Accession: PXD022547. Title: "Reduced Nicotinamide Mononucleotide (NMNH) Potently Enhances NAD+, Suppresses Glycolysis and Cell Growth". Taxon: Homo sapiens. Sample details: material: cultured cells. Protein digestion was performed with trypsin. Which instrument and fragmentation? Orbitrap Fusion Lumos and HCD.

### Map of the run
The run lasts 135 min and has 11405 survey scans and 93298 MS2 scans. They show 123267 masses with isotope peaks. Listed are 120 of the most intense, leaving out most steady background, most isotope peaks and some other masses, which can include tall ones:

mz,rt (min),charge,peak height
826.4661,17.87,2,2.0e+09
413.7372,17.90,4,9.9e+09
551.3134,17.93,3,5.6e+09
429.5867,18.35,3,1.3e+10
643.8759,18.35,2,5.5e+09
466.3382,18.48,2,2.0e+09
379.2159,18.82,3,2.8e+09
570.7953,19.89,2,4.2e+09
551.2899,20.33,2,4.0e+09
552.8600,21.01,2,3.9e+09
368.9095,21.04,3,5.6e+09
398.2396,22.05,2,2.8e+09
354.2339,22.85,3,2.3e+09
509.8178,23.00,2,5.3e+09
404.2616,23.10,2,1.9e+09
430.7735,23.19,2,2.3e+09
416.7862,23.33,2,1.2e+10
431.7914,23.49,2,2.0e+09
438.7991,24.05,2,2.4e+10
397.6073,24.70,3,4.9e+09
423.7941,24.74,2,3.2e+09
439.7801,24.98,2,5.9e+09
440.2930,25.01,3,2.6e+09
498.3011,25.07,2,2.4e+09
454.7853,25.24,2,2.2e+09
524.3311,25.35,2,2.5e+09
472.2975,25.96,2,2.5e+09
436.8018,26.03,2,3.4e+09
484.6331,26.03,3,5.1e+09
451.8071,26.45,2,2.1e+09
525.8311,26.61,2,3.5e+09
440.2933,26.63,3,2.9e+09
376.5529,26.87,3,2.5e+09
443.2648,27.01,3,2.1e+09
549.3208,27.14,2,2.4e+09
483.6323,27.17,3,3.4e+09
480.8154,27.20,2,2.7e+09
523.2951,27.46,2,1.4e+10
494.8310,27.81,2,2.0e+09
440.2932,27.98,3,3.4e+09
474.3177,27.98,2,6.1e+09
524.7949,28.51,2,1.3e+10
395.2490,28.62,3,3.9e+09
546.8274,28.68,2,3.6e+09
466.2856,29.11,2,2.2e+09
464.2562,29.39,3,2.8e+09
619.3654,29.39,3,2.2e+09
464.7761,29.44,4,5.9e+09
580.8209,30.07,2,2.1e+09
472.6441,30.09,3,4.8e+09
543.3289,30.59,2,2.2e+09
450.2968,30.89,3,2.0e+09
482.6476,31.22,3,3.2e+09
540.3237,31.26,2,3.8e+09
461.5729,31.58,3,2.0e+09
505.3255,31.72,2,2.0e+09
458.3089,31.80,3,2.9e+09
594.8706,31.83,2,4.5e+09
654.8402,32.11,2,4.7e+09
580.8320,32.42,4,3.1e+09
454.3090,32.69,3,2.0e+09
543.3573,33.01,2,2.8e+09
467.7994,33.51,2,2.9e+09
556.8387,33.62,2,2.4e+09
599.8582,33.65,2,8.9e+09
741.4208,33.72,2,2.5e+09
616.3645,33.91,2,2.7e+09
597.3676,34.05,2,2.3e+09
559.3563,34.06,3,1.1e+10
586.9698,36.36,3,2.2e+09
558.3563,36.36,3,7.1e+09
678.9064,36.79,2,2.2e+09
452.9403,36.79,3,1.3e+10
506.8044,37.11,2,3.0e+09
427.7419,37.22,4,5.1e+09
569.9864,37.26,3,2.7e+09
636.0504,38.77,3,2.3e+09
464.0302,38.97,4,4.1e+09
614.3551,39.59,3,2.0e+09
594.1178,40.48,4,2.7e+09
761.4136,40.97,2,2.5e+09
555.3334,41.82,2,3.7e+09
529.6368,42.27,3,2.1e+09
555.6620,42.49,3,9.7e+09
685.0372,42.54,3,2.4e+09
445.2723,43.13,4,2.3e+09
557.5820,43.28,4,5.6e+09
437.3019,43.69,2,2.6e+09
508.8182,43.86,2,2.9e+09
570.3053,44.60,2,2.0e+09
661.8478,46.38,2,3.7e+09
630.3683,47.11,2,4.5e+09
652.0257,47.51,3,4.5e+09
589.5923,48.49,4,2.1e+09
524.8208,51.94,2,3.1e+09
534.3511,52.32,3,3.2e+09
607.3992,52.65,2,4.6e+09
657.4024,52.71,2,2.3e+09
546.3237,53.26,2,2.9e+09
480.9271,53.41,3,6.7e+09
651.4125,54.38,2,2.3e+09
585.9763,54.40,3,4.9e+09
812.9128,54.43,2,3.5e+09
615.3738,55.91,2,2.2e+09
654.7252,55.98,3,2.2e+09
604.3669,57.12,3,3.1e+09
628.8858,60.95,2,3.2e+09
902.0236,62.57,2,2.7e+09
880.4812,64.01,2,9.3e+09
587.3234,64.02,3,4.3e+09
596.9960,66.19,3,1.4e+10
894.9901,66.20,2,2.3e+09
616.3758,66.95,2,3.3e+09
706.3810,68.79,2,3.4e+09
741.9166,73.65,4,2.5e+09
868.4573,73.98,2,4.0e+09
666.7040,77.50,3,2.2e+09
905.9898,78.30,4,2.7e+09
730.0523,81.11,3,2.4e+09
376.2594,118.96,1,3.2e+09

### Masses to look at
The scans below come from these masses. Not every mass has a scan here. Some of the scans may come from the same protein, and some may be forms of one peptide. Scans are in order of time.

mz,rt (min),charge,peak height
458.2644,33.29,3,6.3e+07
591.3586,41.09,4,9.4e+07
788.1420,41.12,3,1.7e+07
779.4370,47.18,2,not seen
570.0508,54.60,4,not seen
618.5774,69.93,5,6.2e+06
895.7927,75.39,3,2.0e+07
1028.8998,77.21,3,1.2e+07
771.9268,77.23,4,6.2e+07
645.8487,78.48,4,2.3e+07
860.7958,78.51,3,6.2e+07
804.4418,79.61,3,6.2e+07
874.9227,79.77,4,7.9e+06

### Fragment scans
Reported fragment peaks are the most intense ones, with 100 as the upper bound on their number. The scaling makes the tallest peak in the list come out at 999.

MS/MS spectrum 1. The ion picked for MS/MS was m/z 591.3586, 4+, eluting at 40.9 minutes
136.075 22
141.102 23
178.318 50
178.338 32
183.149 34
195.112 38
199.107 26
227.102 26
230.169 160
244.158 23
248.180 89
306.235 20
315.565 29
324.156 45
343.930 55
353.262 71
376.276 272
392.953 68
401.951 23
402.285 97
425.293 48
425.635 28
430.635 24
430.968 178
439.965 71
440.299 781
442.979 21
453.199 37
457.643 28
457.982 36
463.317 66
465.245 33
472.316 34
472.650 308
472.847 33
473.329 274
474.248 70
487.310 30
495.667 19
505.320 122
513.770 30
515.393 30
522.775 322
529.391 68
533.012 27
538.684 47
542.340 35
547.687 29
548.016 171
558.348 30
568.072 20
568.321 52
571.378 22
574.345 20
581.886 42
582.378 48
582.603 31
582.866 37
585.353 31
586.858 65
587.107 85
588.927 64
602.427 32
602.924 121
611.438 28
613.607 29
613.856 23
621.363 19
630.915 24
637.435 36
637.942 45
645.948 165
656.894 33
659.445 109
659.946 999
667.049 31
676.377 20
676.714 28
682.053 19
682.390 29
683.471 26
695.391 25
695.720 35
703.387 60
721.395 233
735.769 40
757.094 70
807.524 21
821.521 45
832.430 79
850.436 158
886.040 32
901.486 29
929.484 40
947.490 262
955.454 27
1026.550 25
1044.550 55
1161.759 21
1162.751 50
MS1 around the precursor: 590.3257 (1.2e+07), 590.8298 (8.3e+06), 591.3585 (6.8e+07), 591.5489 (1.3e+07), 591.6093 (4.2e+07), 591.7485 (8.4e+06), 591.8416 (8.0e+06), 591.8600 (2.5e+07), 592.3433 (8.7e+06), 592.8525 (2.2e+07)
Rank 1: [TMT6plex]-K[TMT6plex]K[TMT6plex]LFNPPEESEK[TMT6plex]
Match probability: 0.99
Matched peaks: {"internal PP": 195.112, "internal PE-CO": 199.107, "internal PE": 227.102, "whole tag": 230.169, "y2-H2O++": 244.158, "b2+++": 315.565, "internal PPE": 324.156, "b3+++": 353.262, "y1+": 376.276, "b4+++": 402.285, "b5+++": 440.299, "internal PPEE": 453.199, "y6-H2O++": 465.245, "b6+++": 472.650, "b2++": 472.847, "y6++": 474.248, "y2-H2O+": 487.310, "y2+": 505.320, "y7-H2O++": 513.770, "y7++": 522.775, "b3++": 529.391, "b8+++": 548.016, "y3-H2O+": 574.345, "parent-H2O++++": 586.858, "parent-NH3++++": 587.107, "b4++": 602.924, "b5++": 659.946, "y4-H2O+": 703.387, "y4+": 721.395, "b8++": 821.521, "y5-H2O+": 832.430, "y5+": 850.436, "b9++": 886.040, "y6-H2O+": 929.484, "y6+": 947.490, "y7+": 1044.550}

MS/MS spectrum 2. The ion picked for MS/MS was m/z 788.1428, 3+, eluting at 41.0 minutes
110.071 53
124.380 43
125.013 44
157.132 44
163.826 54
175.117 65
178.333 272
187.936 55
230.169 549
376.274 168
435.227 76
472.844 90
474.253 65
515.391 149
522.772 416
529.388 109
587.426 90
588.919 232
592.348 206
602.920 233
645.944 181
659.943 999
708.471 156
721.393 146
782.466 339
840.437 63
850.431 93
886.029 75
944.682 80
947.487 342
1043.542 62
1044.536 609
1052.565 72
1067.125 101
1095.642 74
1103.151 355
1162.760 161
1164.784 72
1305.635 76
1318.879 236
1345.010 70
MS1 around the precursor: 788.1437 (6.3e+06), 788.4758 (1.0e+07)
The same neutral mass as scan 1, at another charge and at about the same time. Recurring here: scan 1's b9++, y1+, y4+, y5+, y6+, y6++, y7+ and y7++.
Rank 1: [TMT6plex]-K[TMT6plex]K[TMT6plex]LFNPPEESEK[TMT6plex]
Match probability: 0.99
Matched peaks: {"whole tag": 230.169, "y1+": 376.274, "b2++": 472.844, "y6++": 474.253, "y7++": 522.772, "b3++": 529.388, "b1+": 587.426, "y3+": 592.348, "b4++": 602.920, "b5++": 659.943, "b6++": 708.471, "y4+": 721.393, "parent-NH3+++": 782.466, "y5+": 850.431, "b9++": 886.029, "b2+": 944.682, "y6+": 947.487, "y7+": 1044.536, "y9+": 1305.635, "b5+": 1318.879}

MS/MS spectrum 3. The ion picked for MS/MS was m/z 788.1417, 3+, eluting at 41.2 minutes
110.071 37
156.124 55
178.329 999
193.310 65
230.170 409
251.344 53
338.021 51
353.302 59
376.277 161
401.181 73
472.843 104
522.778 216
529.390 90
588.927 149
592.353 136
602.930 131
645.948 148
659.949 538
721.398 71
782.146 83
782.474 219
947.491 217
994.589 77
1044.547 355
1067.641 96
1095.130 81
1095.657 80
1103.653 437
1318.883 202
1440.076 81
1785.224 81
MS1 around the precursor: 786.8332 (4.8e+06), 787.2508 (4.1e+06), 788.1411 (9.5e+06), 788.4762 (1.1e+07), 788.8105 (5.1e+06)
The same neutral mass as scan 1, at another charge and at about the same time. Shared peaks include scan 1's b3++, b4++, b5++, y1+, y4+, y6+, y7+ and y7++.
Rank 1: [TMT6plex]-K[TMT6plex]K[TMT6plex]LFNPPEESEK[TMT6plex]
Match probability: 0.99
Matched peaks: {"whole tag": 230.170, "y1+": 376.277, "b2++": 472.843, "y7++": 522.778, "b3++": 529.390, "y3+": 592.353, "b4++": 602.930, "b5++": 659.949, "y4+": 721.398, "parent-H2O+++": 782.146, "parent-NH3+++": 782.474, "y6+": 947.491, "y7+": 1044.547, "b5+": 1318.883}

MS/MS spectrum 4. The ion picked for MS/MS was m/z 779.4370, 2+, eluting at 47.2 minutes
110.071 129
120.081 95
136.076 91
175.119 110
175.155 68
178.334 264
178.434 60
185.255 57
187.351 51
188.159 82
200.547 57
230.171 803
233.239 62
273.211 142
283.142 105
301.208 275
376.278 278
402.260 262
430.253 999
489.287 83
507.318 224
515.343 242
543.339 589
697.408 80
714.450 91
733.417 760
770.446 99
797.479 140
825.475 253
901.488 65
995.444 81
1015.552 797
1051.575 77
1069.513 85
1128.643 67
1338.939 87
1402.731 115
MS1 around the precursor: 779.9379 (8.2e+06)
Rank 1: [TMT6plex]-AELPGQPEMK[TMT6plex]
Match probability: 0.99
Matched peaks: {"whole tag": 230.171, "a1+": 273.211, "internal PGQ": 283.142, "b1+": 301.208, "y1+": 376.278, "a2+": 402.260, "b2+": 430.253, "y2+": 507.318, "a3+": 515.343, "b3+": 543.339, "b5+": 697.408, "y4+": 733.417, "parent-H2O++": 770.446, "a6+": 797.479, "b6+": 825.475, "y6-NH3+": 901.488, "y7+": 1015.552, "b8+": 1051.575, "y8+": 1128.643}

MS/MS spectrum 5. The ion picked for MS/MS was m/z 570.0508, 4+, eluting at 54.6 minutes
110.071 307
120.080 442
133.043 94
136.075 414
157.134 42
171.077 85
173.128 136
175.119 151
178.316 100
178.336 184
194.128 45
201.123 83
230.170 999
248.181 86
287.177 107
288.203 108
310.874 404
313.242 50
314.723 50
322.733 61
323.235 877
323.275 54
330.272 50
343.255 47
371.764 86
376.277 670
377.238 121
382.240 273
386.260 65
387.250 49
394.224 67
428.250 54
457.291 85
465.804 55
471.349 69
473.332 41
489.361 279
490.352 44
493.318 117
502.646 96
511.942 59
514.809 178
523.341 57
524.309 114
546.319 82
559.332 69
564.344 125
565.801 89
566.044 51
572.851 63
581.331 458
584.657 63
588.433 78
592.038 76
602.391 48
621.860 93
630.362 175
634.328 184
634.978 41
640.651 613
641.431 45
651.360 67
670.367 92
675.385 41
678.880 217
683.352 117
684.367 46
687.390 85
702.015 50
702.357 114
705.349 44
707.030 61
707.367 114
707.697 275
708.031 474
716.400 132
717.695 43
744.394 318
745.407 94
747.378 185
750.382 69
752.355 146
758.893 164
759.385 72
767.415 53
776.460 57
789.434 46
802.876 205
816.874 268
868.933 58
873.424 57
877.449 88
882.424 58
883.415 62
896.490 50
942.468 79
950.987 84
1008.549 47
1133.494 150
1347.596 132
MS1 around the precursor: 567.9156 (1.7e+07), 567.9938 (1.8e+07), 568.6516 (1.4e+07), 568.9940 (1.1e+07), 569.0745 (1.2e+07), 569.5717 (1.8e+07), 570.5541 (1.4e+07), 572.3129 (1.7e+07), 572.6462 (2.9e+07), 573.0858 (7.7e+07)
Rank 1: [TMT6plex]-FFGYC[Carbamidomethyl]NDVDRELRK[TMT6plex]
Match probability: 0.99
Matched peaks: {"imm. F": 120.080, "imm. C(cam)": 133.043, "imm. Y": 136.075, "whole tag": 230.170, "y5+++": 310.874, "y3-NH3++": 314.723, "y3++": 323.235, "y1+": 376.277, "b1+": 377.238, "y7+++": 382.240, "y5-NH3++": 457.291, "y5++": 465.804, "y10+++": 511.942, "y6-NH3++": 514.809, "b2+": 524.309, "y7-NH3++": 564.344, "parent-NH3++++": 565.801, "y7++": 572.851, "b3+": 581.331, "y8-NH3++": 621.860, "y8++": 630.362, "y13+++": 634.328, "y9-NH3++": 678.880, "y9++": 687.390, "a4+": 716.400, "b4+": 744.394, "b10++": 752.355, "y10-NH3++": 758.893, "y10++": 767.415, "b11++": 816.874, "y12-NH3++": 868.933, "b12++": 873.424, "y12++": 877.449, "b13-H2O++": 942.468, "y13++": 950.987, "b7+": 1133.494, "b9+": 1347.596}

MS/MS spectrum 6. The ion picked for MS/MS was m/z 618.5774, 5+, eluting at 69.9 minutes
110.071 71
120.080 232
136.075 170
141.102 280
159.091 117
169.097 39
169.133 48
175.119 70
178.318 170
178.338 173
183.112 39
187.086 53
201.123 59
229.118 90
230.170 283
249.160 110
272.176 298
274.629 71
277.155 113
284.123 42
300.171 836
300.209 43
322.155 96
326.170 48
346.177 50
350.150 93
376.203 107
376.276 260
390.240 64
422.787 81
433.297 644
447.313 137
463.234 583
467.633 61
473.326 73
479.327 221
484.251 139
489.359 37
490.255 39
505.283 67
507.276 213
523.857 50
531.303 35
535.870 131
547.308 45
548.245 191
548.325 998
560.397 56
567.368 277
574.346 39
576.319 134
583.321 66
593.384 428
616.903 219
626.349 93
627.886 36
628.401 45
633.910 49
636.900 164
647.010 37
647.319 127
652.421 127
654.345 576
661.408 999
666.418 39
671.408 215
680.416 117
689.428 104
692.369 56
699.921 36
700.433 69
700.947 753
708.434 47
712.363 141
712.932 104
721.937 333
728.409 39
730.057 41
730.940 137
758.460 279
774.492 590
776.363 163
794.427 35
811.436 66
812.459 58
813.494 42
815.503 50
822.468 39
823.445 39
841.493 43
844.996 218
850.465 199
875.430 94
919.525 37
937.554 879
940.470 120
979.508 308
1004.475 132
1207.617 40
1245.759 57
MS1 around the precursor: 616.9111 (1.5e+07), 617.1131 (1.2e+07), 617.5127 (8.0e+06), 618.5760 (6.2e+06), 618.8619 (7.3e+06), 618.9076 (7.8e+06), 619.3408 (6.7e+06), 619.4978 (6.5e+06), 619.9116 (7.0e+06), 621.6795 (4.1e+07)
Rank 1: [TMT6plex]-K[TMT6plex]GSLLIDSSTIDPAVSK[TMT6plex]ELAK[TMT6plex]
Match probability: 0.99
Matched peaks: {"whole tag": 230.170, "internal DPA": 284.123, "internal IDP": 326.170, "y1+": 376.276, "b4++": 422.787, "y2+": 447.313, "y9+++": 467.633, "b5++": 479.327, "y5++": 523.857, "b6++": 535.870, "y3+": 560.397, "y6++": 567.368, "b7++": 593.384, "y7++": 616.903, "b8++": 636.900, "y8++": 652.421, "b9-H2O++": 671.408, "b9++": 680.416, "y9++": 700.947, "b10-H2O++": 721.937, "b10++": 730.940, "y10++": 758.460, "internal PAVSK[TMT6plex]E": 841.493, "b12++": 844.996}

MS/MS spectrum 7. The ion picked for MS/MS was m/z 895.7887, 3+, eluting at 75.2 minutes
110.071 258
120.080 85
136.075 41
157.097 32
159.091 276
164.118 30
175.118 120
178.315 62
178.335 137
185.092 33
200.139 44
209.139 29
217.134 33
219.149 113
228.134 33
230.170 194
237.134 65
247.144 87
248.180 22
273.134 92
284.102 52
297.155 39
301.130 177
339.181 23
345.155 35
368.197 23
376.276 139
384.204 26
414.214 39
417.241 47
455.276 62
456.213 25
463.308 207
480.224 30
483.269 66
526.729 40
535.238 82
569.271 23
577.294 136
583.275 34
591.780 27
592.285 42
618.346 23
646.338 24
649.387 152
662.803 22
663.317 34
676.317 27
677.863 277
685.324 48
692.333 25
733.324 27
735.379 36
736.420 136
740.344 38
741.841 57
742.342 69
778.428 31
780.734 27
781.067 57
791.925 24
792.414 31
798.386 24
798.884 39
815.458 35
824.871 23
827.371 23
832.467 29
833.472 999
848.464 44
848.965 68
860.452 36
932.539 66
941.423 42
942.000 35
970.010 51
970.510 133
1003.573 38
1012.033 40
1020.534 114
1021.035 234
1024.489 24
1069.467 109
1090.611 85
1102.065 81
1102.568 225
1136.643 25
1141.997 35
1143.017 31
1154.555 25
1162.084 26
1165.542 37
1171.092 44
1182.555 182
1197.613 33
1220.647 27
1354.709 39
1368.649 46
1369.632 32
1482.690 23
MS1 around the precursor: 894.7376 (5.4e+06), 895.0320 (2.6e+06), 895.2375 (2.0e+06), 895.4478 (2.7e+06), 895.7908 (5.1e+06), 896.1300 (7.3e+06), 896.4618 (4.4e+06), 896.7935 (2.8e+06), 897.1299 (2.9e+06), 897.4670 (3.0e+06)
Rank 1: TGPFAEHSNQLWNISAVPSWSK[TMT6plex]
Match probability: 0.99
Matched peaks: {"imm. H": 110.071, "imm. F": 120.080, "internal PS-CO": 157.097, "imm. W": 159.091, "internal PS": 185.092, "a3+": 228.134, "whole tag": 230.170, "internal WN-CO": 273.134, "internal WN": 301.130, "y1+": 376.276, "internal LWN": 414.214, "y5++": 417.241, "y2+": 463.308, "b10-NH3++": 526.729, "b10++": 535.238, "b11++": 591.780, "y3+": 649.387, "b13-NH3++": 733.324, "y4+": 736.420, "b7+": 740.344, "b13++": 741.841, "b13++ 13C": 742.342, "b14++": 798.386, "b14++ 13C": 798.884, "y5-H2O+": 815.458, "b8+": 827.371, "y5+": 833.472, "y6+": 932.539, "y7+": 1003.573, "b10+": 1069.467, "y8+": 1090.611, "a11+": 1154.555, "b11+": 1182.555, "b13+": 1482.690}

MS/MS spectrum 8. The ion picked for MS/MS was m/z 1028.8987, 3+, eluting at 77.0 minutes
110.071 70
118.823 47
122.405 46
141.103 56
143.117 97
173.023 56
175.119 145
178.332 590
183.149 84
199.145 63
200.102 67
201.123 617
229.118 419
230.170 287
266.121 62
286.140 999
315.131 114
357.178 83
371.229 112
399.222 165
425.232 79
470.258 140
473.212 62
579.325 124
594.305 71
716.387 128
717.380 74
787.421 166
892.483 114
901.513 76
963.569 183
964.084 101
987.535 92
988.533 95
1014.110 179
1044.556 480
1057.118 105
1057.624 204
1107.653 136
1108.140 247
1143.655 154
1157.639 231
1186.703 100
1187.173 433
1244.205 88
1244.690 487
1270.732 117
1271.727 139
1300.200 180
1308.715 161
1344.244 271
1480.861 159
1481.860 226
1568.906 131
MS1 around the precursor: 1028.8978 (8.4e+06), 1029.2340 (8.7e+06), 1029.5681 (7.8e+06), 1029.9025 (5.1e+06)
Rank 1: DLGLAQDSATSTK[TMT6plex]SPILLGSLAHQIYR
Match probability: 0.99
Matched peaks: {"imm. H": 110.071, "y1+": 175.119, "internal AQ": 200.102, "a2+": 201.123, "b2+": 229.118, "whole tag": 230.170, "b3+": 286.140, "internal AQD": 315.131, "a4+": 371.229, "b4+": 399.222, "b5+": 470.258, "y4+": 579.325, "y5+": 716.387, "y6+": 787.421, "y8+": 987.535, "y8+ 13C": 988.533, "y9+": 1044.556, "y17++": 1057.118, "y17++ 13C": 1057.624, "y10+": 1157.639, "b23-H2O++": 1244.690, "y11+": 1270.732, "y11+ 13C": 1271.727, "b24-H2O++": 1308.715, "y13+": 1480.861, "y13+ 13C": 1481.860}

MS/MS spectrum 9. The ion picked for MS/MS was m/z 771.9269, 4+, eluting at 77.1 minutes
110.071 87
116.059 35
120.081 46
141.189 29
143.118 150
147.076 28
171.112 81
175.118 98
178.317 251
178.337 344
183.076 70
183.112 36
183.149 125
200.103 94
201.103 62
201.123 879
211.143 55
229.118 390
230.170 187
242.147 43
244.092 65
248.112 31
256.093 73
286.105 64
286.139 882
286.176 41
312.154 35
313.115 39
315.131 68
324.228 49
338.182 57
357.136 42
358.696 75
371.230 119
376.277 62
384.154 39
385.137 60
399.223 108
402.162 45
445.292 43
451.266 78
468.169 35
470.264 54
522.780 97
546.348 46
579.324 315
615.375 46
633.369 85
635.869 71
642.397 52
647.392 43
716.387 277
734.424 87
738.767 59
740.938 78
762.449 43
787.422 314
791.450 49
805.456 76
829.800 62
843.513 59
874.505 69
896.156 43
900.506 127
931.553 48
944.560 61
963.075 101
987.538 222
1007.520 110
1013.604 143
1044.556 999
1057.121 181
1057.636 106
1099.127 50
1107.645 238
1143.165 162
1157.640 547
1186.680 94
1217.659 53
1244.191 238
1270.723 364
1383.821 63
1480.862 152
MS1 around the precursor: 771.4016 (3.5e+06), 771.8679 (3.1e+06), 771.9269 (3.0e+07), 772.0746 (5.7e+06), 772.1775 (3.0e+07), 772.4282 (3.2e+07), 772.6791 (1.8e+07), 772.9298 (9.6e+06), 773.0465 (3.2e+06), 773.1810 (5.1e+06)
Same neutral mass as scan 8, at another charge and at about the same time. The peaks in common include that scan's y5+, y6+, y8+, y9+, y10+, y11+, y13+ and y17++.
Rank 1: DLGLAQDSATSTK[TMT6plex]SPILLGSLAHQIYR
Match probability: 0.99
Matched peaks: {"imm. H": 110.071, "internal LG-CO": 143.118, "internal LG": 171.112, "y1+": 175.118, "internal PI-CO": 183.149, "internal AQ": 200.103, "a2+": 201.123, "internal PI": 211.143, "b2+": 229.118, "whole tag": 230.170, "internal QD": 244.092, "b3+": 286.139, "internal AQD": 315.131, "internal PIL": 324.228, "y2+": 338.182, "y5++": 358.696, "a4+": 371.230, "b4+": 399.223, "internal AQDS": 402.162, "y3+": 451.266, "b5+": 470.264, "y9++": 522.780, "internal STK[TMT6plex]": 546.348, "y4+": 579.324, "y11++": 635.869, "y15+++": 642.397, "internal TSTK[TMT6plex]": 647.392, "y5+": 716.387, "y18+++": 738.767, "y13++": 740.938, "y19+++": 762.449, "y6+": 787.422, "y20+++": 791.450, "y21+++": 829.800, "y23+++": 896.156, "y7+": 900.506, "y15++": 963.075, "y8+": 987.538, "y16++": 1013.604, "y9+": 1044.556, "y17++": 1057.121, "y18-NH3++": 1099.127, "y18++": 1107.645, "y19++": 1143.165, "y10+": 1157.640, "y20++": 1186.680, "y21++": 1244.191, "y11+": 1270.723, "y12+": 1383.821, "y13+": 1480.862}

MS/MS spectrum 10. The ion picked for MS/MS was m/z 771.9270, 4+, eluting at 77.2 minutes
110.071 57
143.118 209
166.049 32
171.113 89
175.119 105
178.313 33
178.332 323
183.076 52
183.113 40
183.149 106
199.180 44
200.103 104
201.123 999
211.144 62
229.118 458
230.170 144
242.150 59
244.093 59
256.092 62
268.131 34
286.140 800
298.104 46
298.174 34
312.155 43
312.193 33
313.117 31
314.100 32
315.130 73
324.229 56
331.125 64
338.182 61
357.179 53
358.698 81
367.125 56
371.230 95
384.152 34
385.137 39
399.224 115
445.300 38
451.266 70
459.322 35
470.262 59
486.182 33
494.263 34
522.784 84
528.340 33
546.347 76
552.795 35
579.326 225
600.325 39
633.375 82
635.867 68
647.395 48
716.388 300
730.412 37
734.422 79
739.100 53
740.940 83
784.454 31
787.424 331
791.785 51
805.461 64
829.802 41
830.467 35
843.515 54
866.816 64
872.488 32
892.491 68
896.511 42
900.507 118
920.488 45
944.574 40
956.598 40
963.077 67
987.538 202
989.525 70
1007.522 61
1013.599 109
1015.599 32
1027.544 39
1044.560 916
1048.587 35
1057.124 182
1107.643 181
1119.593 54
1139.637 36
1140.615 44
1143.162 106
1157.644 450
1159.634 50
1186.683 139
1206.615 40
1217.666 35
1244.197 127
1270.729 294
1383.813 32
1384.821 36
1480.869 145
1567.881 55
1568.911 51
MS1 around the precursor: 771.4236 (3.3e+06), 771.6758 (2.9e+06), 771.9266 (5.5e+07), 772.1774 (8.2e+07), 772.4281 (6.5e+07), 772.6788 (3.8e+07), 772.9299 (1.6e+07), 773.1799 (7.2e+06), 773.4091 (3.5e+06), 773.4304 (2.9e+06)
The same precursor as scan 9 and at about the same time. The peaks in common include scan 9's y15++, y16++, y17++, y18++, y19++, y20++, y21++ and y21+++.
Rank 1: DLGLAQDSATSTK[TMT6plex]SPILLGSLAHQIYR
Match probability: 0.99
Matched peaks: {"imm. H": 110.071, "internal LG-CO": 143.118, "internal LG": 171.113, "y1+": 175.119, "internal PI-CO": 183.149, "internal AQ": 200.103, "a2+": 201.123, "internal PI": 211.144, "b2+": 229.118, "whole tag": 230.170, "internal QI": 242.150, "internal QD": 244.093, "b3-H2O+": 268.131, "b3+": 286.140, "internal SPI": 298.174, "internal QDS-H2O": 313.117, "internal AQD": 315.130, "internal PIL": 324.229, "internal QDS": 331.125, "y2+": 338.182, "y5++": 358.698, "a4+": 371.230, "b4+": 399.224, "internal K[TMT6plex]S": 445.300, "y3+": 451.266, "b5+": 470.262, "y9++": 522.784, "internal STK[TMT6plex]": 546.347, "y4+": 579.326, "internal STK[TMT6plex]S": 633.375, "y11++": 635.867, "internal TSTK[TMT6plex]": 647.395, "y5+": 716.388, "y13++": 740.940, "y14++": 784.454, "y6+": 787.424, "y21+++": 829.802, "y22+++": 872.488, "y7+": 900.507, "y15++": 963.077, "y8+": 987.538, "y16++": 1013.599, "y9-NH3+": 1027.544, "y9+": 1044.560, "y17++": 1057.124, "y18++": 1107.643, "y10-H2O+": 1139.637, "y10-NH3+": 1140.615, "y19++": 1143.162, "y10+": 1157.644, "y20++": 1186.683, "y21++": 1244.197, "y11+": 1270.729, "y12+": 1383.813, "y12+ 13C": 1384.821, "y13+": 1480.869, "y14+": 1567.881}

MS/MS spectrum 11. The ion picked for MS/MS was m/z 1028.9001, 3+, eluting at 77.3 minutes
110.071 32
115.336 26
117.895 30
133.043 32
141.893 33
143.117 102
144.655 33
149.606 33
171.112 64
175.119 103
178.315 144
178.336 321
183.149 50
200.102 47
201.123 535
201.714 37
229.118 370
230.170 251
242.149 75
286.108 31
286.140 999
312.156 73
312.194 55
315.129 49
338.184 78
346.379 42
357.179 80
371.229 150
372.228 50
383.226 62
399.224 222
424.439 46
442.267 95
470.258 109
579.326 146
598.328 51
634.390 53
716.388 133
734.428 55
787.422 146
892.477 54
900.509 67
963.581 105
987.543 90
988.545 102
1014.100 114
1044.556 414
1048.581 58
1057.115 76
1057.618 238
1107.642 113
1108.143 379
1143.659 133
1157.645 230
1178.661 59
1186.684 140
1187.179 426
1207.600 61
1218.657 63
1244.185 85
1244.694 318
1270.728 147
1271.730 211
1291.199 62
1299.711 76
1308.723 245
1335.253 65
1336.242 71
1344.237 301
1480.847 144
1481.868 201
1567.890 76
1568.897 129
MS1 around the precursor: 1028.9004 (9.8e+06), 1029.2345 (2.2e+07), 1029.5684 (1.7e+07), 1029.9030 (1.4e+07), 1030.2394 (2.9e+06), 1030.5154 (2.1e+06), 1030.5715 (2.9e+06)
Same neutral mass as scan 9, at another charge and at about the same time. Shared peaks include scan 9's y9+, y10+, y11+, y13+, y17++, y18++, y20++ and y21++.
Rank 1: DLGLAQDSATSTK[TMT6plex]SPILLGSLAHQIYR
Match probability: 0.99
Matched peaks: {"imm. H": 110.071, "internal LG-CO": 143.117, "internal LG": 171.112, "y1+": 175.119, "internal AQ": 200.102, "a2+": 201.123, "b2+": 229.118, "whole tag": 230.170, "internal QI": 242.149, "b3+": 286.140, "internal AQD": 315.129, "y2+": 338.184, "a4+": 371.229, "b4+": 399.224, "a5+": 442.267, "b5+": 470.258, "y4+": 579.326, "b6+": 598.328, "y5+": 716.388, "y6+": 787.422, "y7+": 900.509, "y8+": 987.543, "y8+ 13C": 988.545, "y9+": 1044.556, "y17++": 1057.115, "y18++": 1107.642, "y10+": 1157.645, "y20++": 1186.684, "y21++": 1244.185, "b23-H2O++": 1244.694, "y11+": 1270.728, "y11+ 13C": 1271.730, "y22-NH3++": 1299.711, "b24-H2O++": 1308.723, "y23-NH3++": 1335.253, "y13+": 1480.847, "y14+": 1567.890, "y14+ 13C": 1568.897}

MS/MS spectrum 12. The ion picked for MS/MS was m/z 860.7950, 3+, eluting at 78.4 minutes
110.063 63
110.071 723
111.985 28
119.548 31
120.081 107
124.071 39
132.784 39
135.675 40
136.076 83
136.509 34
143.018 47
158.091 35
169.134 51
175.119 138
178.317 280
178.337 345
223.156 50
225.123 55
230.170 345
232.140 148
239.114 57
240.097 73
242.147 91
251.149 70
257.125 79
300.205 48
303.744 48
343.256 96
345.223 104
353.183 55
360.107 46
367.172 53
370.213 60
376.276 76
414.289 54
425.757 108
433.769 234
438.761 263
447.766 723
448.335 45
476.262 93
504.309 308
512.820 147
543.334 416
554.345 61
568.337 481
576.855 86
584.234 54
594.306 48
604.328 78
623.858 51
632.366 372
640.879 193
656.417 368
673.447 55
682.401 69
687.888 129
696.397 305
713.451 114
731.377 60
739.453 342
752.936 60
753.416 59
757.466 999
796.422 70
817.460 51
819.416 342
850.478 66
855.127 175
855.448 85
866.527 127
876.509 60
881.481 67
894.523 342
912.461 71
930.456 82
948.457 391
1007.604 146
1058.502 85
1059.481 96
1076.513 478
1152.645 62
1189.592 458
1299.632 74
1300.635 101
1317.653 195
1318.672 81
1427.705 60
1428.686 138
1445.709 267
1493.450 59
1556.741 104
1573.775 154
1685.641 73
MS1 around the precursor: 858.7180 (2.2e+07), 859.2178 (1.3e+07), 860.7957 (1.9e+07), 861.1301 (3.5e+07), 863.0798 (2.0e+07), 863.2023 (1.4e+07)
Rank 1: [TMT6plex]-IAEITHLQQQLQESQQMLGR
Match probability: 0.99
Matched peaks: {"imm. H": 110.071, "y1-NH3+": 158.091, "y1+": 175.119, "internal HL-CO": 223.156, "whole tag": 230.170, "y2+": 232.140, "internal TH": 239.114, "internal LQ": 242.147, "internal HL": 251.149, "internal QQ": 257.125, "b1+": 343.256, "y3+": 345.223, "b2+": 414.289, "b6-H2O++": 438.761, "b6++": 447.766, "y4+": 476.262, "b7++": 504.309, "b3+": 543.334, "b8++": 568.337, "y5+": 604.328, "b9-NH3++": 623.858, "b9++": 632.366, "b4+": 656.417, "b10-NH3++": 687.888, "b10++": 696.397, "b5-H2O+": 739.453, "b11++": 752.936, "b5+": 757.466, "y7+": 819.416, "parent-NH3+++": 855.127, "a6+": 866.527, "b6-H2O+": 876.509, "b13++": 881.481, "b6+": 894.523, "y15++": 912.461, "y8-H2O+": 930.456, "y8+": 948.457, "b7+": 1007.604, "y9-H2O+": 1058.502, "y9-NH3+": 1059.481, "y9+": 1076.513, "y10+": 1189.592, "y11-H2O+": 1299.632, "y11-NH3+": 1300.635, "y11+": 1317.653, "y12-H2O+": 1427.705, "y12-NH3+": 1428.686, "y12+": 1445.709, "y13-NH3+": 1556.741, "y13+": 1573.775}

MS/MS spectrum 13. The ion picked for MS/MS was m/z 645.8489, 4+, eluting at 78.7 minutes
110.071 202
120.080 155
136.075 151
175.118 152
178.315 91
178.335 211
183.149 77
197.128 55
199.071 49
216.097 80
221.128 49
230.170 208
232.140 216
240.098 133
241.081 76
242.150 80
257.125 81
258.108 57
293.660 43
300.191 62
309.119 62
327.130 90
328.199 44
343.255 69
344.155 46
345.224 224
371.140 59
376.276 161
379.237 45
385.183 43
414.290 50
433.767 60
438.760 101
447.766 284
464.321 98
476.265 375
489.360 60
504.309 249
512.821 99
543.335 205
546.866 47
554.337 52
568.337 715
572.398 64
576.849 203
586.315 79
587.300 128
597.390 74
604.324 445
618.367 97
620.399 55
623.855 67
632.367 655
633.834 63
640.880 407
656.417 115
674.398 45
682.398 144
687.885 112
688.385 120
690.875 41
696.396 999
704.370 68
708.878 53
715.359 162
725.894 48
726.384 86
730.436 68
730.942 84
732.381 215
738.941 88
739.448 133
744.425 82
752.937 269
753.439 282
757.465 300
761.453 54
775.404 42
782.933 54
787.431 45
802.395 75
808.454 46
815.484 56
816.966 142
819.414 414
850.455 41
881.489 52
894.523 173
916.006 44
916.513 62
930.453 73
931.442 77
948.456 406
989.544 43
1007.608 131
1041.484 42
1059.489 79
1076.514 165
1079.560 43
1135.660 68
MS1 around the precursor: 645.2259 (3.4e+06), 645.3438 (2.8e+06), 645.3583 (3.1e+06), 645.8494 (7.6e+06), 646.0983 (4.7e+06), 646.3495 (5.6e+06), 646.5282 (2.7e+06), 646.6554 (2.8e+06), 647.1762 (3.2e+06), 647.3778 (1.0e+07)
Same neutral mass as scan 12, in a different charge state and at about the same time. Recurring here: that scan's y1+, y2+, y3+, y4+, y5+, y7+, y8+ and y9+.
Rank 1: [TMT6plex]-IAEITHLQQQLQESQQMLGR
Match probability: 0.99
Matched peaks: {"imm. H": 110.071, "y1+": 175.118, "internal SQ": 216.097, "whole tag": 230.170, "y2+": 232.140, "internal QE-H2O": 240.098, "internal LQ": 242.150, "internal QQ": 257.125, "internal QE": 258.108, "y3-NH3+": 328.199, "b1+": 343.255, "internal SQQ": 344.155, "y3+": 345.224, "internal QQQ": 385.183, "b2+": 414.290, "b6-H2O++": 438.760, "b6++": 447.766, "y4+": 476.265, "b7++": 504.309, "b3+": 543.335, "b8++": 568.337, "y5-NH3+": 587.300, "y5+": 604.324, "b9-NH3++": 623.855, "b9++": 632.367, "b4+": 656.417, "b10-NH3++": 687.885, "b10-NH3++ 13C": 688.385, "b10++": 696.396, "y6-NH3+": 715.359, "y6+": 732.381, "b5-H2O+": 739.448, "b11-NH3++": 744.425, "b11++": 752.937, "b11++ 13C": 753.439, "b5+": 757.465, "b12-NH3++": 808.454, "b12++": 816.966, "y7+": 819.414, "b13++": 881.489, "b6+": 894.523, "b14-H2O++": 916.006, "b14-H2O++ 13C": 916.513, "y8-H2O+": 930.453, "y8+": 948.456, "b7+": 1007.608, "y9-NH3+": 1059.489, "y9+": 1076.514, "b8+": 1135.660}

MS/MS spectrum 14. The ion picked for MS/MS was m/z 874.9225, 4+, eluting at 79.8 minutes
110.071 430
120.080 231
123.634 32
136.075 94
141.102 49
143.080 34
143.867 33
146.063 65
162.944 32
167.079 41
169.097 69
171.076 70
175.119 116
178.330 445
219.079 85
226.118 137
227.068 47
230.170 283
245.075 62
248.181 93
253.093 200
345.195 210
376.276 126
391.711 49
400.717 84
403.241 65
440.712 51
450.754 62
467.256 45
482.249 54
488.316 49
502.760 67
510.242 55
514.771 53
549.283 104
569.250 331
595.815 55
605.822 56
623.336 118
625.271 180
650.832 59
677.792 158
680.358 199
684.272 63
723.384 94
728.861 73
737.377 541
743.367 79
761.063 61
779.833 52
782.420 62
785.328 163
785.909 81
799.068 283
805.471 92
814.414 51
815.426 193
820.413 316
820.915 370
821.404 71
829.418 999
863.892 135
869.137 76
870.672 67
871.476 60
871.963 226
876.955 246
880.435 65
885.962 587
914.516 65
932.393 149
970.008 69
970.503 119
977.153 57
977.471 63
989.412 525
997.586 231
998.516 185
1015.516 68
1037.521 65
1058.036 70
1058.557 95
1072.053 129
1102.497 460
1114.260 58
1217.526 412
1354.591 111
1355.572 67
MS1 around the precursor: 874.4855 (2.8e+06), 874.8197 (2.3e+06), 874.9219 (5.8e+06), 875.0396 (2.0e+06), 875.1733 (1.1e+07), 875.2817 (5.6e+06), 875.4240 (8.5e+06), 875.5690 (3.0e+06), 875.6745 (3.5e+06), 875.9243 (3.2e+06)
Rank 1: [TMT6plex]-DAMGRPFIQNNPSIPAGFHDLGFTDFSC[Carbamidomethyl]R
Match probability: 0.99
Matched peaks: {"imm. H": 110.071, "imm. F": 120.080, "internal PA-CO": 141.102, "internal PA": 169.097, "y1+": 175.119, "internal PAG": 226.118, "whole tag": 230.170, "internal HD": 253.093, "b1+": 345.195, "b7++": 502.760, "internal PAGFH": 510.242, "y4+": 569.250, "b9++": 623.336, "internal PAGFHD": 625.271, "y11++": 677.792, "b10++": 680.358, "y5+": 684.272, "b11-NH3++": 728.861, "b11++": 737.377, "b5-NH3+": 743.367, "y13++": 779.833, "y6+": 785.328, "b12++": 785.909, "b20+++": 799.068, "b13-H2O++": 820.413, "b13-NH3++": 820.915, "b13++": 829.418, "y15++": 863.892, "parent-NH3++++": 870.672, "b14-H2O++": 876.955, "b14++": 885.962, "y7+": 932.393, "b16++": 970.008, "b16++ 13C": 970.503, "y8+": 989.412, "b17++": 998.516, "b18++": 1072.053, "y9+": 1102.497, "y10+": 1217.526, "y11+": 1354.591}

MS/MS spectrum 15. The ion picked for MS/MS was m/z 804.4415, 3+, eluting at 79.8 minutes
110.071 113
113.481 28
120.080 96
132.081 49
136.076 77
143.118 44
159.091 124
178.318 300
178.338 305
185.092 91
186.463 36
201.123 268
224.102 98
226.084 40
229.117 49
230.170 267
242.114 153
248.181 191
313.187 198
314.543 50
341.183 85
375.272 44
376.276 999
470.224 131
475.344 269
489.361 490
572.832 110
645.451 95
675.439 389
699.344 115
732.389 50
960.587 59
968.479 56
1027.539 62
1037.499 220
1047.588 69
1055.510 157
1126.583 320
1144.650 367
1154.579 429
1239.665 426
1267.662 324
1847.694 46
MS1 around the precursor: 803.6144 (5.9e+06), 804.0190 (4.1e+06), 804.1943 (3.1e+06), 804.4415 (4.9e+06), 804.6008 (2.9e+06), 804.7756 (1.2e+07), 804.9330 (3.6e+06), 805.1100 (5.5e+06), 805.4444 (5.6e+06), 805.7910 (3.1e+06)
Rank 1: no reliable match

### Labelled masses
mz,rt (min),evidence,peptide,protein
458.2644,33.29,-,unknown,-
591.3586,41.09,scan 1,[TMT6plex]-K[TMT6plex]K[TMT6plex]LFNPPEESEK[TMT6plex],CMC2
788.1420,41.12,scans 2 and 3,[TMT6plex]-K[TMT6plex]K[TMT6plex]LFNPPEESEK[TMT6plex],CMC2
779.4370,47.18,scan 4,[TMT6plex]-AELPGQPEMK[TMT6plex],RREB1
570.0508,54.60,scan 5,[TMT6plex]-FFGYC[Carbamidomethyl]NDVDRELRK[TMT6plex],CMC2
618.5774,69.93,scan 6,[TMT6plex]-K[TMT6plex]GSLLIDSSTIDPAVSK[TMT6plex]ELAK[TMT6plex],HIBADH
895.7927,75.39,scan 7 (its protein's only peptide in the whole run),TGPFAEHSNQLWNISAVPSWSK[TMT6plex],PTPA (rests on one peptide)
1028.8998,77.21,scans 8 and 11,DLGLAQDSATSTK[TMT6plex]SPILLGSLAHQIYR,HIBADH
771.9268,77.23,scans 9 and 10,DLGLAQDSATSTK[TMT6plex]SPILLGSLAHQIYR,HIBADH
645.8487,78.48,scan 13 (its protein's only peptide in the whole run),[TMT6plex]-IAEITHLQQQLQESQQMLGR,ITSN1 (rests on one peptide)
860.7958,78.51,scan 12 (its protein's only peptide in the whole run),[TMT6plex]-IAEITHLQQQLQESQQMLGR,ITSN1 (rests on one peptide)
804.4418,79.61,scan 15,unknown,-
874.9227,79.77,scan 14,[TMT6plex]-DAMGRPFIQNNPSIPAGFHDLGFTDFSC[Carbamidomethyl]R,RREB1

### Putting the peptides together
- Scans 1, 2, 3 and 5: 2 peptides of COX assembly mitochondrial protein 2 homolog (CMC2, Q9NRP2). These scans cover residues 33-46 and 68-79 of its 79 residues.
- Scans 4 and 14: 2 peptides of Ras-responsive element-binding protein 1 (RREB1, Q92766). These scans cover residues 264-292 and 584-593 of its 1687 residues.
- Scans 6, 8, 9, 10 and 11: 2 peptides of 3-hydroxyisobutyrate dehydrogenase, mitochondrial (HIBADH, P31937). These scans cover residues 125-145 and 285-311 of its 336 residues.